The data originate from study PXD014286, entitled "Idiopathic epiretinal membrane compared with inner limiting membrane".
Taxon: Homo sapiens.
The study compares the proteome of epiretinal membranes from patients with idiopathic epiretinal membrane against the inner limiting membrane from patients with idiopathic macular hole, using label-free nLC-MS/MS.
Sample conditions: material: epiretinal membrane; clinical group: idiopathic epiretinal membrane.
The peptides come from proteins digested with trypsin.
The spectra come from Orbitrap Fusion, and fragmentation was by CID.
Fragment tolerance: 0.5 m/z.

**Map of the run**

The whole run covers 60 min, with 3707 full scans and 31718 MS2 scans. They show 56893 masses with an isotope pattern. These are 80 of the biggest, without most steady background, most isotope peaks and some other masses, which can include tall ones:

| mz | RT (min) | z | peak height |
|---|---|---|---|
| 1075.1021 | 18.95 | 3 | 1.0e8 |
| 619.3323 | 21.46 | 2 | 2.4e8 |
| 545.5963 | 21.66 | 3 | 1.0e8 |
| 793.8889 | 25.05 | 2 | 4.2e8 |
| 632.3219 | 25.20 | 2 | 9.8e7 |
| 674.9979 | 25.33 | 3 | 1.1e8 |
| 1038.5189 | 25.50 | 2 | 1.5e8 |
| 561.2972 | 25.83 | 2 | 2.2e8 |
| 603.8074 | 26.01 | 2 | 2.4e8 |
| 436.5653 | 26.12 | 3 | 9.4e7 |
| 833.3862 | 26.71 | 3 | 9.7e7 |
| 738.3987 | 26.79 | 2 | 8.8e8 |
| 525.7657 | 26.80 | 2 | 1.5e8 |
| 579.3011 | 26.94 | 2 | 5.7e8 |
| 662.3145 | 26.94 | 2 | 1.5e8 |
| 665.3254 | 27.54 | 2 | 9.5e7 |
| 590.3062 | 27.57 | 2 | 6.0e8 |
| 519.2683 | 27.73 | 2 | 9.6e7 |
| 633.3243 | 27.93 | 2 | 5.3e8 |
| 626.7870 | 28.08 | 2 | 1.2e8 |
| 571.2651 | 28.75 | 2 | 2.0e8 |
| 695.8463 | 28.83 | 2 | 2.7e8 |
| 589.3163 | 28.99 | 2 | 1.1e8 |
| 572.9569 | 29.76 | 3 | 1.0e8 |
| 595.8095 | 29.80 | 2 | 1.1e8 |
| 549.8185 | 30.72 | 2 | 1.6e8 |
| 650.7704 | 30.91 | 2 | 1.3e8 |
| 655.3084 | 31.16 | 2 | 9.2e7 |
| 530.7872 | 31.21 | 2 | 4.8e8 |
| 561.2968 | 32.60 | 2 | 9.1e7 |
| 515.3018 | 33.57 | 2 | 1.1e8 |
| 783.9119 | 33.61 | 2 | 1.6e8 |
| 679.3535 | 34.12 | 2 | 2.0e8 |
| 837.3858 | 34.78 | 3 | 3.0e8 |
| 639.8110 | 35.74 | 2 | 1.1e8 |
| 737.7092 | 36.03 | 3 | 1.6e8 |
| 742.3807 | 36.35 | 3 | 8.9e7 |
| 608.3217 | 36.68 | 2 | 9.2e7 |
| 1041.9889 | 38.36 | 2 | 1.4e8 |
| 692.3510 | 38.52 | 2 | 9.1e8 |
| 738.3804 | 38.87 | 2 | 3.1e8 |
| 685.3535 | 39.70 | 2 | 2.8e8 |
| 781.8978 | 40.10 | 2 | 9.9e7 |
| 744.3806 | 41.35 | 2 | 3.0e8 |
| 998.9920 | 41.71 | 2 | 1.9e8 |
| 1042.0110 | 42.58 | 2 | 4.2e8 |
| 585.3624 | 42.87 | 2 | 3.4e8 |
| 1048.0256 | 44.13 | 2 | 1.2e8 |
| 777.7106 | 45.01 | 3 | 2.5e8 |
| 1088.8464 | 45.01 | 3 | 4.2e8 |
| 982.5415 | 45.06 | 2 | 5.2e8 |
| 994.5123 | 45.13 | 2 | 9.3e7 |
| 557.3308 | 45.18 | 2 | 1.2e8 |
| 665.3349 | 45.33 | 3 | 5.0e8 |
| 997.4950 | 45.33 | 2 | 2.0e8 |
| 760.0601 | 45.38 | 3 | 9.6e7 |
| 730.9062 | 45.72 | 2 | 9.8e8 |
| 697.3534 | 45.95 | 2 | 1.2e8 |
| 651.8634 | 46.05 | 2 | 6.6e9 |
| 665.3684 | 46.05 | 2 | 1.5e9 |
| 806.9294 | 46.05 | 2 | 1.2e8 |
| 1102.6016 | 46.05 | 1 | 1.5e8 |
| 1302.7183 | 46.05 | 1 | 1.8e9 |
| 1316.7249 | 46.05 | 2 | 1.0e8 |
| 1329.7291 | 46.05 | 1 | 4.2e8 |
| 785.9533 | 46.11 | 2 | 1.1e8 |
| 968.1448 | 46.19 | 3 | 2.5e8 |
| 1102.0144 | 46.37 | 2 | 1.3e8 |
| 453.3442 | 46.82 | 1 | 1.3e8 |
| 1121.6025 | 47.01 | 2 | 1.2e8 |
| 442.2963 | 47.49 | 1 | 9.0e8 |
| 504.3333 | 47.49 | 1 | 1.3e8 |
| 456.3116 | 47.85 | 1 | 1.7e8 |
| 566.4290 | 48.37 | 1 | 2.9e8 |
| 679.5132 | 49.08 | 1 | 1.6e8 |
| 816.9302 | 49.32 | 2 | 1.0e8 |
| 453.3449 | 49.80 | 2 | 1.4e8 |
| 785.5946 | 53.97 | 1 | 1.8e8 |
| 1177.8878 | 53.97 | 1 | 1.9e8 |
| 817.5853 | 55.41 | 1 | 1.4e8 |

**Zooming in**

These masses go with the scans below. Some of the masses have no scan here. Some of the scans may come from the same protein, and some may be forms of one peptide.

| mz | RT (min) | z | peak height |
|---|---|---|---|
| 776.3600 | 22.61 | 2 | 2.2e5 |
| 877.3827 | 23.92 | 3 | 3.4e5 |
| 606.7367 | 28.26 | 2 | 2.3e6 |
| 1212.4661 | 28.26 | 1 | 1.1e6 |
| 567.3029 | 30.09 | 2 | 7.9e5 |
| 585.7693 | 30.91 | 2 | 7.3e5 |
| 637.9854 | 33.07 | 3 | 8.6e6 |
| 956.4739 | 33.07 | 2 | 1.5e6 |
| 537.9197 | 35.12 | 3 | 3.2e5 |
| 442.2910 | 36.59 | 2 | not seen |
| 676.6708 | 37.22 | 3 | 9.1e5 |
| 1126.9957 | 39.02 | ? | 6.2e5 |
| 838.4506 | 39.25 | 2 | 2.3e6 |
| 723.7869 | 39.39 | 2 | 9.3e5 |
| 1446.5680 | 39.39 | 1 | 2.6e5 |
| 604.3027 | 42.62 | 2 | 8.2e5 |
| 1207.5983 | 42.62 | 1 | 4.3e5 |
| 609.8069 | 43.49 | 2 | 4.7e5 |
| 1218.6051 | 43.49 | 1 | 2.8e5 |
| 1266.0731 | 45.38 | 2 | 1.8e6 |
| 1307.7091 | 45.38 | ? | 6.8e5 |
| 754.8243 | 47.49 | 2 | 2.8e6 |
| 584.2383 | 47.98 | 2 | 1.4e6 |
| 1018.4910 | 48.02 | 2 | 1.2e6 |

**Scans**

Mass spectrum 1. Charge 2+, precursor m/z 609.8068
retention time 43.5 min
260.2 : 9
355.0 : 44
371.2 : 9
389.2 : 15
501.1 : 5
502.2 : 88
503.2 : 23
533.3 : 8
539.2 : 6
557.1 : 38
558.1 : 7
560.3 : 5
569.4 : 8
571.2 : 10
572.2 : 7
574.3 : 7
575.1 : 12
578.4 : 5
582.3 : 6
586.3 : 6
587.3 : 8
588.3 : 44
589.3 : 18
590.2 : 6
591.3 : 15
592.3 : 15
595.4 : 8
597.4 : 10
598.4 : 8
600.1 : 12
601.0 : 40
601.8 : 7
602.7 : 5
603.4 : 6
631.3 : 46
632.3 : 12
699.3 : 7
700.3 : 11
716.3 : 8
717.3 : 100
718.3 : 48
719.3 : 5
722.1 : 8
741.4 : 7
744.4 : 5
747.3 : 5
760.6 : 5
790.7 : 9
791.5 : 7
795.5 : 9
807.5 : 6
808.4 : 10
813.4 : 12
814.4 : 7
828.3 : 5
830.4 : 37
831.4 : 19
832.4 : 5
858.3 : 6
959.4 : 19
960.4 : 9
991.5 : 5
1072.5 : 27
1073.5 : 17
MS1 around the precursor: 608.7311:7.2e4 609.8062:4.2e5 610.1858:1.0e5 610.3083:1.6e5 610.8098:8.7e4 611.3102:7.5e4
Leading candidate: TMQNLEIELQ (very strong, 99%)
Source protein: Keratin, type I cytoskeletal 14 (KRT14, P02533) (or a close relative), a common contaminant
Fragment annotation:
b6: 717.3
y4: 502.2
b6 iso1: 718.3
y5: 631.3
b5: 588.3
prec-H2O++: 601.0
b7: 830.4
b9: 1072.5
y4 iso1: 503.2
b7 iso1: 831.4
b8: 959.4
b5 iso1: 589.3
b9 iso1: 1073.5
y3: 389.2
b7-NH3: 813.4
y5 iso1: 632.3
b6-NH3: 700.3
b5-NH3: 571.2
y3-H2O: 371.2
y2: 260.2
b8 iso1: 960.4
b6-H2O: 699.3
b7-NH3 iso1: 814.4
a5: 560.3
y6: 744.4

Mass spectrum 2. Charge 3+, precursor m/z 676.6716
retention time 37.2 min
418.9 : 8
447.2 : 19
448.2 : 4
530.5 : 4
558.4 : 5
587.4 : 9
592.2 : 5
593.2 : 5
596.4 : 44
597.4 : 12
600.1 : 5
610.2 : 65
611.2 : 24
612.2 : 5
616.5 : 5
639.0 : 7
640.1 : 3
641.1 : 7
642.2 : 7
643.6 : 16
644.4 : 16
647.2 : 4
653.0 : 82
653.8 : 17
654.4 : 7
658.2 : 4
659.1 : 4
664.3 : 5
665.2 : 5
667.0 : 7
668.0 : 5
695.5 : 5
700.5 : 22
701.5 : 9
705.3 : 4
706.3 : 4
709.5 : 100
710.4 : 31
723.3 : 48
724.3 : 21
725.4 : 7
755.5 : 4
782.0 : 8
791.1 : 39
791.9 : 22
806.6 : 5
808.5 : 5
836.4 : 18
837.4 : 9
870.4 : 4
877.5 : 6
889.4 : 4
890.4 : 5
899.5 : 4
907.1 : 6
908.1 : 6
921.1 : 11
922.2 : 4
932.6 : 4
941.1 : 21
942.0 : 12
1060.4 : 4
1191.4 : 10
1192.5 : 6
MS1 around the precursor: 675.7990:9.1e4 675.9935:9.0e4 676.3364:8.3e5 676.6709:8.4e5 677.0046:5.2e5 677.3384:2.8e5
Leading candidate: EC(cam)TGGM(ox)VVGRELLAQYTK (very weak, 35%); alternatively MPAIPVNIHSMNFTWQAA (very weak, 30%)
Fragment annotation for the first candidate:
b13++: 709.5
b12++: 653.0
y5: 610.2
y6: 723.3
b11++: 596.4
y14++: 791.1
y5 iso1: 611.2
y17-H2O++ or b17++: 941.1
y6 iso1: 724.3
y7: 836.4
b12-H2O++: 644.4
y7 iso1: 837.4
y14-H2O++: 782.0
y7++: 418.9
y5-NH3: 593.2
y5-H2O: 592.2
y6-H2O: 705.3

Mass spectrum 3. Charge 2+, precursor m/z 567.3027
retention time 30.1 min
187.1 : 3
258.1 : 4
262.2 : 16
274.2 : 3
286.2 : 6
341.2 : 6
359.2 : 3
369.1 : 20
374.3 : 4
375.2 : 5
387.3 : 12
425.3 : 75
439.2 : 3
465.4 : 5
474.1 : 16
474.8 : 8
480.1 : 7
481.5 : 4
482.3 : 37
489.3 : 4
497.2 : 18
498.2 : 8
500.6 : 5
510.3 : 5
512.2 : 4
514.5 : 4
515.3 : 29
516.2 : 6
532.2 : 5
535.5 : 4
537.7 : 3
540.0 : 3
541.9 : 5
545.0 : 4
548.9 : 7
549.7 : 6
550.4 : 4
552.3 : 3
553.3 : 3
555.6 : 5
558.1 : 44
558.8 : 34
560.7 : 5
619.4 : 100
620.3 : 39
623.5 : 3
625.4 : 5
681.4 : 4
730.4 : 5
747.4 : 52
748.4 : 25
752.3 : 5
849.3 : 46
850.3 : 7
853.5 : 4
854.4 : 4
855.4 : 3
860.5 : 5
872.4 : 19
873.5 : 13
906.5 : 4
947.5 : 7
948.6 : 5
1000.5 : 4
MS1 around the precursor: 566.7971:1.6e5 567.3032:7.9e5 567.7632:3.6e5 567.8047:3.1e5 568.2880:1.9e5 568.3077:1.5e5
Leading candidate: GQ(deam)SIQPFISR (very strong, 98%)
Source protein: Collagen alpha-5(IV) chain (COL4A5, P29400)
Fragment annotation:
y5: 619.4
y6: 747.4
prec-H2O++: 558.1
y5 iso1: 620.3
b5: 515.3
y6 iso1: 748.4
b4-H2O: 369.1
b8: 872.4
b5-H2O: 497.2
y2: 262.2
y8++: 474.1
b8 iso1: 873.5
b4: 387.3
y8: 947.5
b5 iso1: 516.2
y7: 860.5
y8 iso1: 948.6
y6-NH3: 730.4
y3: 375.2
y6++: 374.3
b3: 274.2
b2: 187.1
a4: 359.2

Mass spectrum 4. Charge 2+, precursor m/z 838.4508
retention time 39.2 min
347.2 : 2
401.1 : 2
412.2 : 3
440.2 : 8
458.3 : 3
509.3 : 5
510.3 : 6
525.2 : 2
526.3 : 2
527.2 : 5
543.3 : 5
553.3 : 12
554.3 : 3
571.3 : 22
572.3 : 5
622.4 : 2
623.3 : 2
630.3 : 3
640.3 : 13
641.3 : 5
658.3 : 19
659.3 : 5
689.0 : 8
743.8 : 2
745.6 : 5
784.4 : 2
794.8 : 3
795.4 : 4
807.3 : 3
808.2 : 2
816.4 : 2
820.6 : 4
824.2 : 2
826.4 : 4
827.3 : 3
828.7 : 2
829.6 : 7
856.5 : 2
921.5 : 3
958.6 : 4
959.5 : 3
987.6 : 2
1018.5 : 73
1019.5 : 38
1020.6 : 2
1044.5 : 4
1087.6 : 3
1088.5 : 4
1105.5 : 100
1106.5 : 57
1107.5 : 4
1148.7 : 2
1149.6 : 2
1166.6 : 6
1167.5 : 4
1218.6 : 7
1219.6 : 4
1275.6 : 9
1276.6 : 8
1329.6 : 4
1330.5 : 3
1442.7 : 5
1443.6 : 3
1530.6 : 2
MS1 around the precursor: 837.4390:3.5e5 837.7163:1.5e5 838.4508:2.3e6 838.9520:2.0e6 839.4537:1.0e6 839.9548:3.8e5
Leading candidate: ADLTGISPSPNLYLSK (very strong, 99%)
Source protein: Serpin B12 (SERPINB12, Q96P63)
Fragment annotation:
y10: 1105.5
y9: 1018.5
y10 iso1: 1106.5
y9 iso1: 1019.5
b6: 571.3
b7: 658.3
b7-H2O: 640.3
b6-H2O: 553.3
y12: 1275.6
y13++: 689.0
y12 iso1: 1276.6
b5-H2O: 440.2
y11: 1218.6
y4: 510.3
b12: 1166.6
b14: 1442.7
y14++: 745.6
b7 iso1: 659.3
a6: 543.3
b6 iso1: 572.3
y11 iso1: 1219.6
b13: 1329.6
b12 iso1: 1167.5
y10-NH3: 1088.5
b5: 458.3
y10-H2O: 1087.6
b14 iso1: 1443.6
b13 iso1: 1330.5
a7: 630.3
b12-NH3: 1149.6
b12-H2O: 1148.7
y7-H2O: 816.4
y5: 623.3
b4: 401.1
y3: 347.2

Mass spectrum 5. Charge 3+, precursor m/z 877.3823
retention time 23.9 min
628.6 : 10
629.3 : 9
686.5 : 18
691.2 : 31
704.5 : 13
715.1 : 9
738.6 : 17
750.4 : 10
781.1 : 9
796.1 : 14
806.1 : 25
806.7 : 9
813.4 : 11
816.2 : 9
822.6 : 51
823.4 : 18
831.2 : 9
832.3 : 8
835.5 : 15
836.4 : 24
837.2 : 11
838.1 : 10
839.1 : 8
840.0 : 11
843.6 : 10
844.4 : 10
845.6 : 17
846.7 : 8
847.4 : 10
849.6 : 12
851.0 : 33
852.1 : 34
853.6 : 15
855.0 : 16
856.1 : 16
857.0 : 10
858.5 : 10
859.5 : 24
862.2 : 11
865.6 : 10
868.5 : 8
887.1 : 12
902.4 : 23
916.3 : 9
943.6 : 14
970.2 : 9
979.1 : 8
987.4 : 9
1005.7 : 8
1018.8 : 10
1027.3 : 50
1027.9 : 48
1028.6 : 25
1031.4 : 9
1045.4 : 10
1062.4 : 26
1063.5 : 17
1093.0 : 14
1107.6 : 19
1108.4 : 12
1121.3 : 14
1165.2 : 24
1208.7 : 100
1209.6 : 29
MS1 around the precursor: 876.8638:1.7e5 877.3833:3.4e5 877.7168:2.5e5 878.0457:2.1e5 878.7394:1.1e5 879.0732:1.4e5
Leading candidate: TLSDC(cam)PALEGSQN(deam)GC(cam)QHENDAAVR (weak, 60%); alternatively TLSDC(cam)PALEGSQNGC(cam)QHEN(deam)DAAVR (very weak, 15%); alternatively TLSDC(cam)PALEGSQNGC(cam)Q(deam)HENDAAVR (very weak, 5%)
Source protein: Lysyl oxidase homolog 4 (LOXL4, Q96JB6)
Fragment annotation for the first candidate:
y22++: 1208.7
y15++: 822.6
y19++: 1027.3
y21++: 1165.2
y20++: 1107.6
y12++: 686.5
y17++: 943.6
y16++: 887.1
y13++: 750.4
b8: 858.5
b9: 987.4
y18++: 979.1

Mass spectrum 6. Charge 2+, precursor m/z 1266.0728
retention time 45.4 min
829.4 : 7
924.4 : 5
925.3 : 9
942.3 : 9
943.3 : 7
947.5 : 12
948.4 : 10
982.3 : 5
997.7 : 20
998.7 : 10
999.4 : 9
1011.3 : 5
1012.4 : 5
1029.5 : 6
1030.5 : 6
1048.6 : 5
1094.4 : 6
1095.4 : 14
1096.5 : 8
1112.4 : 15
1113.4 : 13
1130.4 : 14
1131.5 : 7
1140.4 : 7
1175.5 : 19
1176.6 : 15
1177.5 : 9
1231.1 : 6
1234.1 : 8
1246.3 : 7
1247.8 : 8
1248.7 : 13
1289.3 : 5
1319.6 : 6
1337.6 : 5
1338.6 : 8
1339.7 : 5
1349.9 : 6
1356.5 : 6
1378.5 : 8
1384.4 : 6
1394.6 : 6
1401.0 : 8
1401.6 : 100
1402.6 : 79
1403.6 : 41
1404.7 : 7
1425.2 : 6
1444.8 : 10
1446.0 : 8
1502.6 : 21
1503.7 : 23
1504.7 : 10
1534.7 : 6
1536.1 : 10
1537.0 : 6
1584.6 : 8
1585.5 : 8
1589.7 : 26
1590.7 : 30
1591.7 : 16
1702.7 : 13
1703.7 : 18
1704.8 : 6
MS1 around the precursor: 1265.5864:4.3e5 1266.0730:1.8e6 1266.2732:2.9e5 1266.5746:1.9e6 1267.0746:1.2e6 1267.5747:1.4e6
Leading candidate: NDYSYWLSTPEPMPMSM(ox)QPLK (weak, 45%); alternatively NDYSYWLSTPEPMPM(ox)SMQPLK (weak, 40%)
Source protein: Collagen alpha-5(IV) chain (COL4A5, P29400)
Fragment annotation for the first candidate:
y12: 1401.6
y12 iso1: 1402.6
y14 iso1: 1590.7
y14: 1589.7
y13 iso1: 1503.7
y13: 1502.6
y10: 1175.5
y10 iso1: 1176.6
b9-H2O: 1112.4
b9: 1130.4
y15: 1702.7
y8: 947.5
b7: 942.3
b7-NH3: 925.3
b13: 1584.6
b11-H2O: 1338.6
b13 iso1: 1585.5
b9 iso1: 1131.5
b6: 829.4
b7 iso1: 943.3
b11: 1356.5
b8-NH3: 1012.4
b8-H2O: 1011.3
b11-H2O iso1: 1339.7
b7-H2O: 924.4

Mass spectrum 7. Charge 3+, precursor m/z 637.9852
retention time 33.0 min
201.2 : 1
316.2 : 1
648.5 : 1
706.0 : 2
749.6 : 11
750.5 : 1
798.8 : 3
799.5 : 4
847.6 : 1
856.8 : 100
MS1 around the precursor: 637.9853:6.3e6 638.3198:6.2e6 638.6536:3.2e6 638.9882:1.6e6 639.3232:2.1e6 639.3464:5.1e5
Leading candidate: TVDVSDMFSKPQSETLK (strong, 90%)
Source protein: Collagen alpha-5(IV) chain (COL4A5, P29400)
Fragment annotation:
y15++: 856.8
y13++: 749.6
y14++: 798.8
y12++: 706.0
b2: 201.2
b3: 316.2

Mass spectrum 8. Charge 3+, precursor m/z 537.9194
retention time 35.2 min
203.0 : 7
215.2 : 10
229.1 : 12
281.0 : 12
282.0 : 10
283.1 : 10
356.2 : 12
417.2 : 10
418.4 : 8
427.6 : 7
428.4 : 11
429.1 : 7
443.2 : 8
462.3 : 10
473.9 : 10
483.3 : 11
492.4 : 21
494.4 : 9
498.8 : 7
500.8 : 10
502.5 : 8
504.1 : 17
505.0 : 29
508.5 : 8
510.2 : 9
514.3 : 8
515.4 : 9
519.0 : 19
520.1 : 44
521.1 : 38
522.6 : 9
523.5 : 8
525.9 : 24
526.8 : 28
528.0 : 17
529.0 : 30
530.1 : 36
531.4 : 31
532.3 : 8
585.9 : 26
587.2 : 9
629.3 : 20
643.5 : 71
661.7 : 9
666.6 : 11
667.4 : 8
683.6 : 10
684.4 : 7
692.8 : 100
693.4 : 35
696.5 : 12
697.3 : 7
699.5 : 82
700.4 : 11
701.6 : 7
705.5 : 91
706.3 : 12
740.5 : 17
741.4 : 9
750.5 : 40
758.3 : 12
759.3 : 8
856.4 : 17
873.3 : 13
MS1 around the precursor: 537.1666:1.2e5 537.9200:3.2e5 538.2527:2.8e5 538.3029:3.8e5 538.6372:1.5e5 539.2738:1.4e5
Leading candidate: SDSAHQIDEVLHFN (very strong, 99%)
Source protein: Serpin B12 (SERPINB12, Q96P63)
Fragment annotation:
y12++: 705.5
y4: 530.1
b9++: 492.4
y5: 629.3
b13++: 740.5
y7: 873.3
y6: 758.3
b12++: 666.6
y3: 417.2
y11++: 661.7
b8++: 427.6
b2: 203.0

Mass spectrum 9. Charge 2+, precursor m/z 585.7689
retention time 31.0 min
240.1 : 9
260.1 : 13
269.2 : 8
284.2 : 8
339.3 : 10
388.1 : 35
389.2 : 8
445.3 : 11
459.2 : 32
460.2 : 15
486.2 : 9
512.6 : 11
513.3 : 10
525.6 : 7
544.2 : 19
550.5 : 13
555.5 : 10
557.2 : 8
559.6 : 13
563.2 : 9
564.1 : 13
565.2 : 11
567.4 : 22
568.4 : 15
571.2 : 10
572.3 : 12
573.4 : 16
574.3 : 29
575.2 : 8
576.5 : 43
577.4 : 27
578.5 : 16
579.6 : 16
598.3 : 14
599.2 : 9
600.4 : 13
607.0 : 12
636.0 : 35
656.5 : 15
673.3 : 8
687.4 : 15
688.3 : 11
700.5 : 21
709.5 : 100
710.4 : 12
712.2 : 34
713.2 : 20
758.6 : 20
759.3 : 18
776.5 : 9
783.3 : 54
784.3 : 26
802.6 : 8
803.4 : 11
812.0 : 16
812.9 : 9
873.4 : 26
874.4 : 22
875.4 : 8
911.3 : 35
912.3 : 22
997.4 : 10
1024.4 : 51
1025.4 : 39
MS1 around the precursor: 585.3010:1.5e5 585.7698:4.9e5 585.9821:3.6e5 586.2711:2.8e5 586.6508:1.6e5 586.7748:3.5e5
Leading candidate: YC(cam)M(ox)QLAQIQ (very strong, 99%)
Source protein: Keratin, type I cytoskeletal 14 (KRT14, P02533) (or a close relative), a common contaminant
Fragment annotation:
b6: 783.3
b8: 1024.4
prec-H2O++: 576.5
b8 iso1: 1025.4
b7: 911.3
y3: 388.1
b5: 712.2
y4: 459.2
b6 iso1: 784.3
b7 iso1: 912.3
y6: 700.5
b5 iso1: 713.2
y2: 260.1
y5: 572.3
y3 iso1: 389.2

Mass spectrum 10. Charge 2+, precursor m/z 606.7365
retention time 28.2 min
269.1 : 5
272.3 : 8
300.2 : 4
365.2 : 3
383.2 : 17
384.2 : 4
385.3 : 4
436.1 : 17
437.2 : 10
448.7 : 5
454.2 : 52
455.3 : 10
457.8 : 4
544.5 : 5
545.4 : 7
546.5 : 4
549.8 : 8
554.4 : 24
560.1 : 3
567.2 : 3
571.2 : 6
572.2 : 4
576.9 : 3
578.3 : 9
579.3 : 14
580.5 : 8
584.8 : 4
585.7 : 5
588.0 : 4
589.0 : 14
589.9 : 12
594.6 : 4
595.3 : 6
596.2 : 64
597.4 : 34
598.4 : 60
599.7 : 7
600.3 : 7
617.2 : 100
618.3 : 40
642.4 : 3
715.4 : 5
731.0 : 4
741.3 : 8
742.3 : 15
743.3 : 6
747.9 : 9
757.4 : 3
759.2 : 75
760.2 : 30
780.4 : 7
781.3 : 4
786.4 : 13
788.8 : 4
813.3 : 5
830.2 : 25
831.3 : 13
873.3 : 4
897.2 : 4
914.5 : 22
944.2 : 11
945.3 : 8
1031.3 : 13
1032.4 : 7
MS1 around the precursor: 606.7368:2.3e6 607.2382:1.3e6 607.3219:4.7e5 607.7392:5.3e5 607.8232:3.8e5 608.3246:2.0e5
Leading candidate: GTC(cam)NYYANSY (very strong, 99%)
Source protein: Collagen alpha-5(IV) chain (COL4A5, P29400)
Fragment annotation:
y5: 617.2
b6: 759.2
b5: 596.2
y4: 454.2
y5 iso1: 618.3
prec-H2O++: 597.4
b6 iso1: 760.2
b7: 830.2
y4-H2O: 436.1
y3: 383.2
b6-NH3: 742.3
b9: 1031.3
b7 iso1: 831.3
b8: 944.2
y4 iso1: 455.3
b9 iso1: 1032.4
y6: 780.4
b6-NH3 iso1: 743.3
y2: 269.1
b7-NH3: 813.3
y3 iso1: 384.2
y6 iso1: 781.3
y3-H2O: 365.2

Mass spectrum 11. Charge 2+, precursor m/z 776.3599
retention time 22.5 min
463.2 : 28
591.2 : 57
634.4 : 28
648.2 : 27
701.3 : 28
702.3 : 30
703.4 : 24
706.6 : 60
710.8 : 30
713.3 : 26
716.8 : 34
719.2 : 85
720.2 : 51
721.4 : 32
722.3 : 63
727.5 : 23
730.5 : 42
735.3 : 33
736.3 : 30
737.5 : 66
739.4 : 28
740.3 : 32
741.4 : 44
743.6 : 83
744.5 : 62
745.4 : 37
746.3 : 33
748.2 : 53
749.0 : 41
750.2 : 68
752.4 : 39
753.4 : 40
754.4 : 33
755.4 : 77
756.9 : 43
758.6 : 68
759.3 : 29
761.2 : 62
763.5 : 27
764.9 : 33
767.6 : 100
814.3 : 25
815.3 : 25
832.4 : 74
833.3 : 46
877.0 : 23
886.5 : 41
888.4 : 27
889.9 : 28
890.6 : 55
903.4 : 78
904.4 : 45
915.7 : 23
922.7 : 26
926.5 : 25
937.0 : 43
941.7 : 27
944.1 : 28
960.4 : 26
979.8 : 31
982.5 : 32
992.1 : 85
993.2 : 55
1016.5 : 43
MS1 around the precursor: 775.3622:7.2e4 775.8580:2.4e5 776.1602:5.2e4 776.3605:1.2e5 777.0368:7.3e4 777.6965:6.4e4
Leading candidate: C(cam)SGTELALQQC(cam)QR via the M+1 peak (very strong, 99%)
Source protein: Lysyl oxidase homolog 4 (LOXL4, Q96JB6)
Fragment annotation:
y5 or b7: 719.2
y7: 903.4
y6 or b8: 832.4
y4: 591.2
y7 iso1: 904.4
y8: 1016.5
b7-H2O or y5-H2O: 701.3
y3: 463.2
b6: 648.2
b9: 960.4
b8-H2O: 814.3

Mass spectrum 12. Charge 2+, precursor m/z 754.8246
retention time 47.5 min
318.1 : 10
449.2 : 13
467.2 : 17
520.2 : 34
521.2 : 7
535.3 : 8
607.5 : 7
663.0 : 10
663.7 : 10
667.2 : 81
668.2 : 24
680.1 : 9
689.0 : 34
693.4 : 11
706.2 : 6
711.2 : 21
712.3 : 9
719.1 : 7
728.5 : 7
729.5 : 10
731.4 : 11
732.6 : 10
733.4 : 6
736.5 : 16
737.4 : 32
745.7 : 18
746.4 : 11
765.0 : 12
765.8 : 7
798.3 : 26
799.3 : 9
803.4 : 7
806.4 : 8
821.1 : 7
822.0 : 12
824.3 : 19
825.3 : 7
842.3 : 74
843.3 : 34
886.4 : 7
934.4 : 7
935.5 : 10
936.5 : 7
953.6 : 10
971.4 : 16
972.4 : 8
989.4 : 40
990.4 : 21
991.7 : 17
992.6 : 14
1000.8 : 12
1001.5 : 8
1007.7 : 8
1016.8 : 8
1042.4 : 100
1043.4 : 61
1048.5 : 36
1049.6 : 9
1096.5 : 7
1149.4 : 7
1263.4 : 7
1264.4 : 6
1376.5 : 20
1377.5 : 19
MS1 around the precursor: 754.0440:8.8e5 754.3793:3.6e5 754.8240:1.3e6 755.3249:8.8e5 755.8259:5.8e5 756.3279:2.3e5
Leading candidate: FSTMPFMFC(cam)NIN (very strong, 99%)
Source protein: Collagen alpha-5(IV) chain (COL4A5, P29400)
Fragment annotation:
y8: 1042.4
y5: 667.2
b7: 842.3
y8 iso1: 1043.4
b8: 989.4
y4: 520.2
b7 iso1: 843.3
y6: 798.3
y5 iso1: 668.2
b8 iso1: 990.4
b6: 711.2
b11: 1376.5
b11 iso1: 1377.5
b7-H2O: 824.3
prec-H2O++: 745.7
b4: 467.2
b8-H2O: 971.4
b4-H2O: 449.2
b3-H2O: 318.1
y6 iso1: 799.3
b6 iso1: 712.3
b8-H2O iso1: 972.4
y4 iso1: 521.2
b7-H2O iso1: 825.3
b9: 1149.4
b10: 1263.4
b10 iso1: 1264.4

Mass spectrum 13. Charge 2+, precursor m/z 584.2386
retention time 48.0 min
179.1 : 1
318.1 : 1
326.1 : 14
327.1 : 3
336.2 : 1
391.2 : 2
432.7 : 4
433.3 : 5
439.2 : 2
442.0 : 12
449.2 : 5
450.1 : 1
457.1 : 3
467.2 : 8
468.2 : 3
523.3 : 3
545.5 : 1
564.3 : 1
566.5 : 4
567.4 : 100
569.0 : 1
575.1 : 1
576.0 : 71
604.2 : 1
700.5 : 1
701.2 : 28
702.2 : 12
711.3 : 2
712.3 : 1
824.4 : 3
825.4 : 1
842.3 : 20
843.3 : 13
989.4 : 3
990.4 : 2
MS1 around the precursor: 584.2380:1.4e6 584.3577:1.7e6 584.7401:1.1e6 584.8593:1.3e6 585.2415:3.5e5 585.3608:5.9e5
Compared with scan 12, this peptide measures about 341.17 Da lighter. Recurring here: scan 12's b4, b6, b7 and b8. Moved by the same mass: scan 12's y4 to 179.1 (y1 here), y5 to 326.1 (y2 here), y6 to 457.1 (y3 here), y8 to 701.2 (y5 here).
Leading candidate: FSTMPFMFC(cam) (very strong, 99%)
Source protein: Collagen alpha-5(IV) chain (COL4A5, P29400)
Fragment annotation:
prec-NH3++: 576.0
y5: 701.2
b7: 842.3
y2: 326.1
b7 iso1: 843.3
y5 iso1: 702.2
b4: 467.2
b4-H2O: 449.2
b8: 989.4
y3: 457.1
b7-H2O: 824.4
b4 iso1: 468.2
b6: 711.3
b8 iso1: 990.4
b3-H2O: 318.1
b5: 564.3
b7-H2O iso1: 825.4
y1: 179.1
b3: 336.2
b6 iso1: 712.3

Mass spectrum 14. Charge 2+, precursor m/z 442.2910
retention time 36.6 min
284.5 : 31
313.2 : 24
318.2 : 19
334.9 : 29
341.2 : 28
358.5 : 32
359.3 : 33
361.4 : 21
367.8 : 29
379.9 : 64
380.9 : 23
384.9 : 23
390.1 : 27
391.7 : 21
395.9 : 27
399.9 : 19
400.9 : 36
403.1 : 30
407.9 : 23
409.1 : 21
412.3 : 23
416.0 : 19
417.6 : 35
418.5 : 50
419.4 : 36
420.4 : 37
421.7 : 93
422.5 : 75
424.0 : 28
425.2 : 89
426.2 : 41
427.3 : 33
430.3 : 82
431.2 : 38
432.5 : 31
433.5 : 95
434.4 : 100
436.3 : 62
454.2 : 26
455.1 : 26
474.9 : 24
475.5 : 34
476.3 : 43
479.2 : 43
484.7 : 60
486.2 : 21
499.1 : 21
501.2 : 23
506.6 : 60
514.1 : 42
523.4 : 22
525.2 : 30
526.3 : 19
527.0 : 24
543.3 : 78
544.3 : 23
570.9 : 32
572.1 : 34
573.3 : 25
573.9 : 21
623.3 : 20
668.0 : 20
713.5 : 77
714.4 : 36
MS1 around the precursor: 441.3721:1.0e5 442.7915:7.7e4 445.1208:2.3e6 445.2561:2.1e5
Leading candidate: VAGLLAALR (weak, 50%); alternatively VAGILAALR (weak, 50%)
Source protein: NADP-dependent malic enzyme (ME1, P48163) (or a close relative)
Fragment annotation for the first candidate:
prec-H2O++: 433.5
y4: 430.3
y5: 543.3
y7: 713.5
y7 iso1: 714.4
y3: 359.3
b6: 525.2
b4 or y3-H2O: 341.2
b5: 454.2
y5 iso1: 544.3

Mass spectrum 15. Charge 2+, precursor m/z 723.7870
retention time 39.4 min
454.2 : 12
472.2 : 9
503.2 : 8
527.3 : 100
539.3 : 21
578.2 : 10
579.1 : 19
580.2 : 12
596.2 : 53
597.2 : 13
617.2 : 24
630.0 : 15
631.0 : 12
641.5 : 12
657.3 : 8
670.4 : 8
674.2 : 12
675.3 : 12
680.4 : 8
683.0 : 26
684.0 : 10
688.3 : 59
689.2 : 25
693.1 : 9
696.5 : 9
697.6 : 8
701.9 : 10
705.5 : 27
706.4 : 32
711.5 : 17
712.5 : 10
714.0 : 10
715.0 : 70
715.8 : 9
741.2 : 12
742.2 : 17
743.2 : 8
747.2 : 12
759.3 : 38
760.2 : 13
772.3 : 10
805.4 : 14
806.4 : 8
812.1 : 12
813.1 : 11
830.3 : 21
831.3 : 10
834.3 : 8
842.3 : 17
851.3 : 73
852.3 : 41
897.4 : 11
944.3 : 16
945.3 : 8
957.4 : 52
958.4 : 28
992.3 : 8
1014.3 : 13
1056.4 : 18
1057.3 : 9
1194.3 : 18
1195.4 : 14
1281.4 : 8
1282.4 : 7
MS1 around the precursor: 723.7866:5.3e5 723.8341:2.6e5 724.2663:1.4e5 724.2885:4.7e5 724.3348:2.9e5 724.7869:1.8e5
Against scan 10, this peptide measures about 234.10 Da heavier. Shared peaks include scan 10's b5, b6, b7 and b8. Moved by the same mass: that scan's y2 to 503.2 (y4 here), y3 to 617.2 (y5 here), y4 to 688.3 (y6 here), y5 to 851.3 (y7 here).
Leading candidate: GTC(cam)NYYANSYSF (very strong, 99%)
Source protein: Collagen alpha-5(IV) chain (COL4A5, P29400)
Fragment annotation:
y7: 851.3
prec-H2O++: 715.0
y6: 688.3
b5: 596.2
y7 iso1: 852.3
b6: 759.3
y6 iso1: 689.2
y5: 617.2
b7: 830.3
b5-NH3: 579.1
b10: 1194.3
b6-NH3: 742.2
b8: 944.3
b10 iso1: 1195.4
y8 or b9-NH3: 1014.3
b5 iso1: 597.2
b6 iso1: 760.2
b6-H2O: 741.2
b5-H2O: 578.2
b7 iso1: 831.3
y4: 503.2
b11: 1281.4
b8 iso1: 945.3
y7-NH3: 834.3
b6-NH3 iso1: 743.2
y6-H2O: 670.4
b11 iso1: 1282.4

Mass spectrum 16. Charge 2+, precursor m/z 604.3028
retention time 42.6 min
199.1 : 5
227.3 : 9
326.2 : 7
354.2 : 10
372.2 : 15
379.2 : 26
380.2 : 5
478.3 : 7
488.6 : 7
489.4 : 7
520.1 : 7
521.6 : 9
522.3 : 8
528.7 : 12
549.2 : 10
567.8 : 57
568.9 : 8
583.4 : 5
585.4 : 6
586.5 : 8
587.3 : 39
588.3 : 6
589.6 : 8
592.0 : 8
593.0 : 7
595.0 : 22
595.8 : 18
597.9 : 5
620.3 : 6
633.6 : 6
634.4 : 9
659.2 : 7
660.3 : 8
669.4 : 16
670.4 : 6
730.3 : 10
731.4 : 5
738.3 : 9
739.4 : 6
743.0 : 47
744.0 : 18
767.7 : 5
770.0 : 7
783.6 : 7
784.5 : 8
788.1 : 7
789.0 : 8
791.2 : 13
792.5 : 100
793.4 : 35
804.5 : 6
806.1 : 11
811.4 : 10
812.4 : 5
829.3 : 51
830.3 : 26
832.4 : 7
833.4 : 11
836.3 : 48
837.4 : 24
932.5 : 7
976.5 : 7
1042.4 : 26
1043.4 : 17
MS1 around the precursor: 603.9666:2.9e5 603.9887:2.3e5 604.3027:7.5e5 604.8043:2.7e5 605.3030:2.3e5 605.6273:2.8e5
Leading candidate: GTGGVDTAAVGGVF (strong, 90%)
Source protein: Creatine kinase B-type (CKB, P12277)
Fragment annotation:
b10: 829.3
y9: 836.3
b10 iso1: 830.3
b13: 1042.4
y4: 379.2
y9 iso1: 837.4
b13 iso1: 1043.4
b5: 372.2
b5-H2O: 354.2
y6: 549.2
b9: 730.3
b10-H2O: 811.4
b8: 659.2
y5: 478.3
y7: 620.3
b10-H2O iso1: 812.4
b9 iso1: 731.4
y4 iso1: 380.2

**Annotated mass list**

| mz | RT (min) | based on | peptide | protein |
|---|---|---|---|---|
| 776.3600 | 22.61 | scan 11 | C(cam)SGTELALQQC(cam)QR via the M+1 peak | LOXL4 |
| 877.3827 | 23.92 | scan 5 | TLSDC(cam)PALEGSQN(deam)GC(cam)QHENDAAVR (site uncertain) | LOXL4 |
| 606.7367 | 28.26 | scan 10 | GTC(cam)NYYANSY | COL4A5 |
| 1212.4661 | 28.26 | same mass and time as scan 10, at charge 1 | GTC(cam)NYYANSY | COL4A5 |
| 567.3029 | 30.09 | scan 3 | GQ(deam)SIQPFISR | COL4A5 |
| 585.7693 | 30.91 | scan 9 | YC(cam)M(ox)QLAQIQ | KRT14 (or a close relative), a contaminant |
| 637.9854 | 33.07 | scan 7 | TVDVSDMFSKPQSETLK | COL4A5 |
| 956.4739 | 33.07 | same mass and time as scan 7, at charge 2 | TVDVSDMFSKPQSETLK | COL4A5 |
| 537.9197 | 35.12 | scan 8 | SDSAHQIDEVLHFN | SERPINB12 |
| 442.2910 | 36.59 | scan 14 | VAGLLAALR (I or L uncertain) | ME1 (or a close relative) |
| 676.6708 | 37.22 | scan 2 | EC(cam)TGGM(ox)VVGRELLAQYTK (only a guess) | - |
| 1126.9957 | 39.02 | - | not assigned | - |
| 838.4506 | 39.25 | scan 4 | ADLTGISPSPNLYLSK | SERPINB12 |
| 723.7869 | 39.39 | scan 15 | GTC(cam)NYYANSYSF | COL4A5 |
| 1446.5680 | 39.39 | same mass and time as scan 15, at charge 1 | GTC(cam)NYYANSYSF | COL4A5 |
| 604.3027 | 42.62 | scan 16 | GTGGVDTAAVGGVF | CKB |
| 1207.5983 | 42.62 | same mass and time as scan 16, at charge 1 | GTGGVDTAAVGGVF | CKB |
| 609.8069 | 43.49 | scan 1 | TMQNLEIELQ | KRT14 (or a close relative), a contaminant |
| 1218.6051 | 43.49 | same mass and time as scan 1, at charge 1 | TMQNLEIELQ | KRT14 (or a close relative), a contaminant |
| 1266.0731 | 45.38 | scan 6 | NDYSYWLSTPEPMPMSM(ox)QPLK (site uncertain) | COL4A5 |
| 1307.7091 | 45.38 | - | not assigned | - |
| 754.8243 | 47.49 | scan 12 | FSTMPFMFC(cam)NIN | COL4A5 |
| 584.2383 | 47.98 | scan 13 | FSTMPFMFC(cam) | COL4A5 |
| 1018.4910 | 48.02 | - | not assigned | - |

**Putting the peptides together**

- Scans 1 and 9: 2 peptides of Keratin, type I cytoskeletal 14 (KRT14, P02533), a common contaminant. These scans cover residues 337-346 and 366-374 of its 472 residues.
- Scans 3, 6, 7, 10, 12, 13 and 15: 7 peptides of Collagen alpha-5(IV) chain (COL4A5, P29400). These scans cover residues 1513-1524, 1533-1563, 1636-1647 and 1651-1667 of its 1685 residues.
- Scans 4 and 8: 2 peptides of Serpin B12 (SERPINB12, Q96P63). These scans cover residues 48-61 and 328-343 of its 405 residues.
- Scans 5 and 11: 2 peptides of Lysyl oxidase homolog 4 (LOXL4, Q96JB6). These scans cover residues 386-409 and 497-509 of its 756 residues.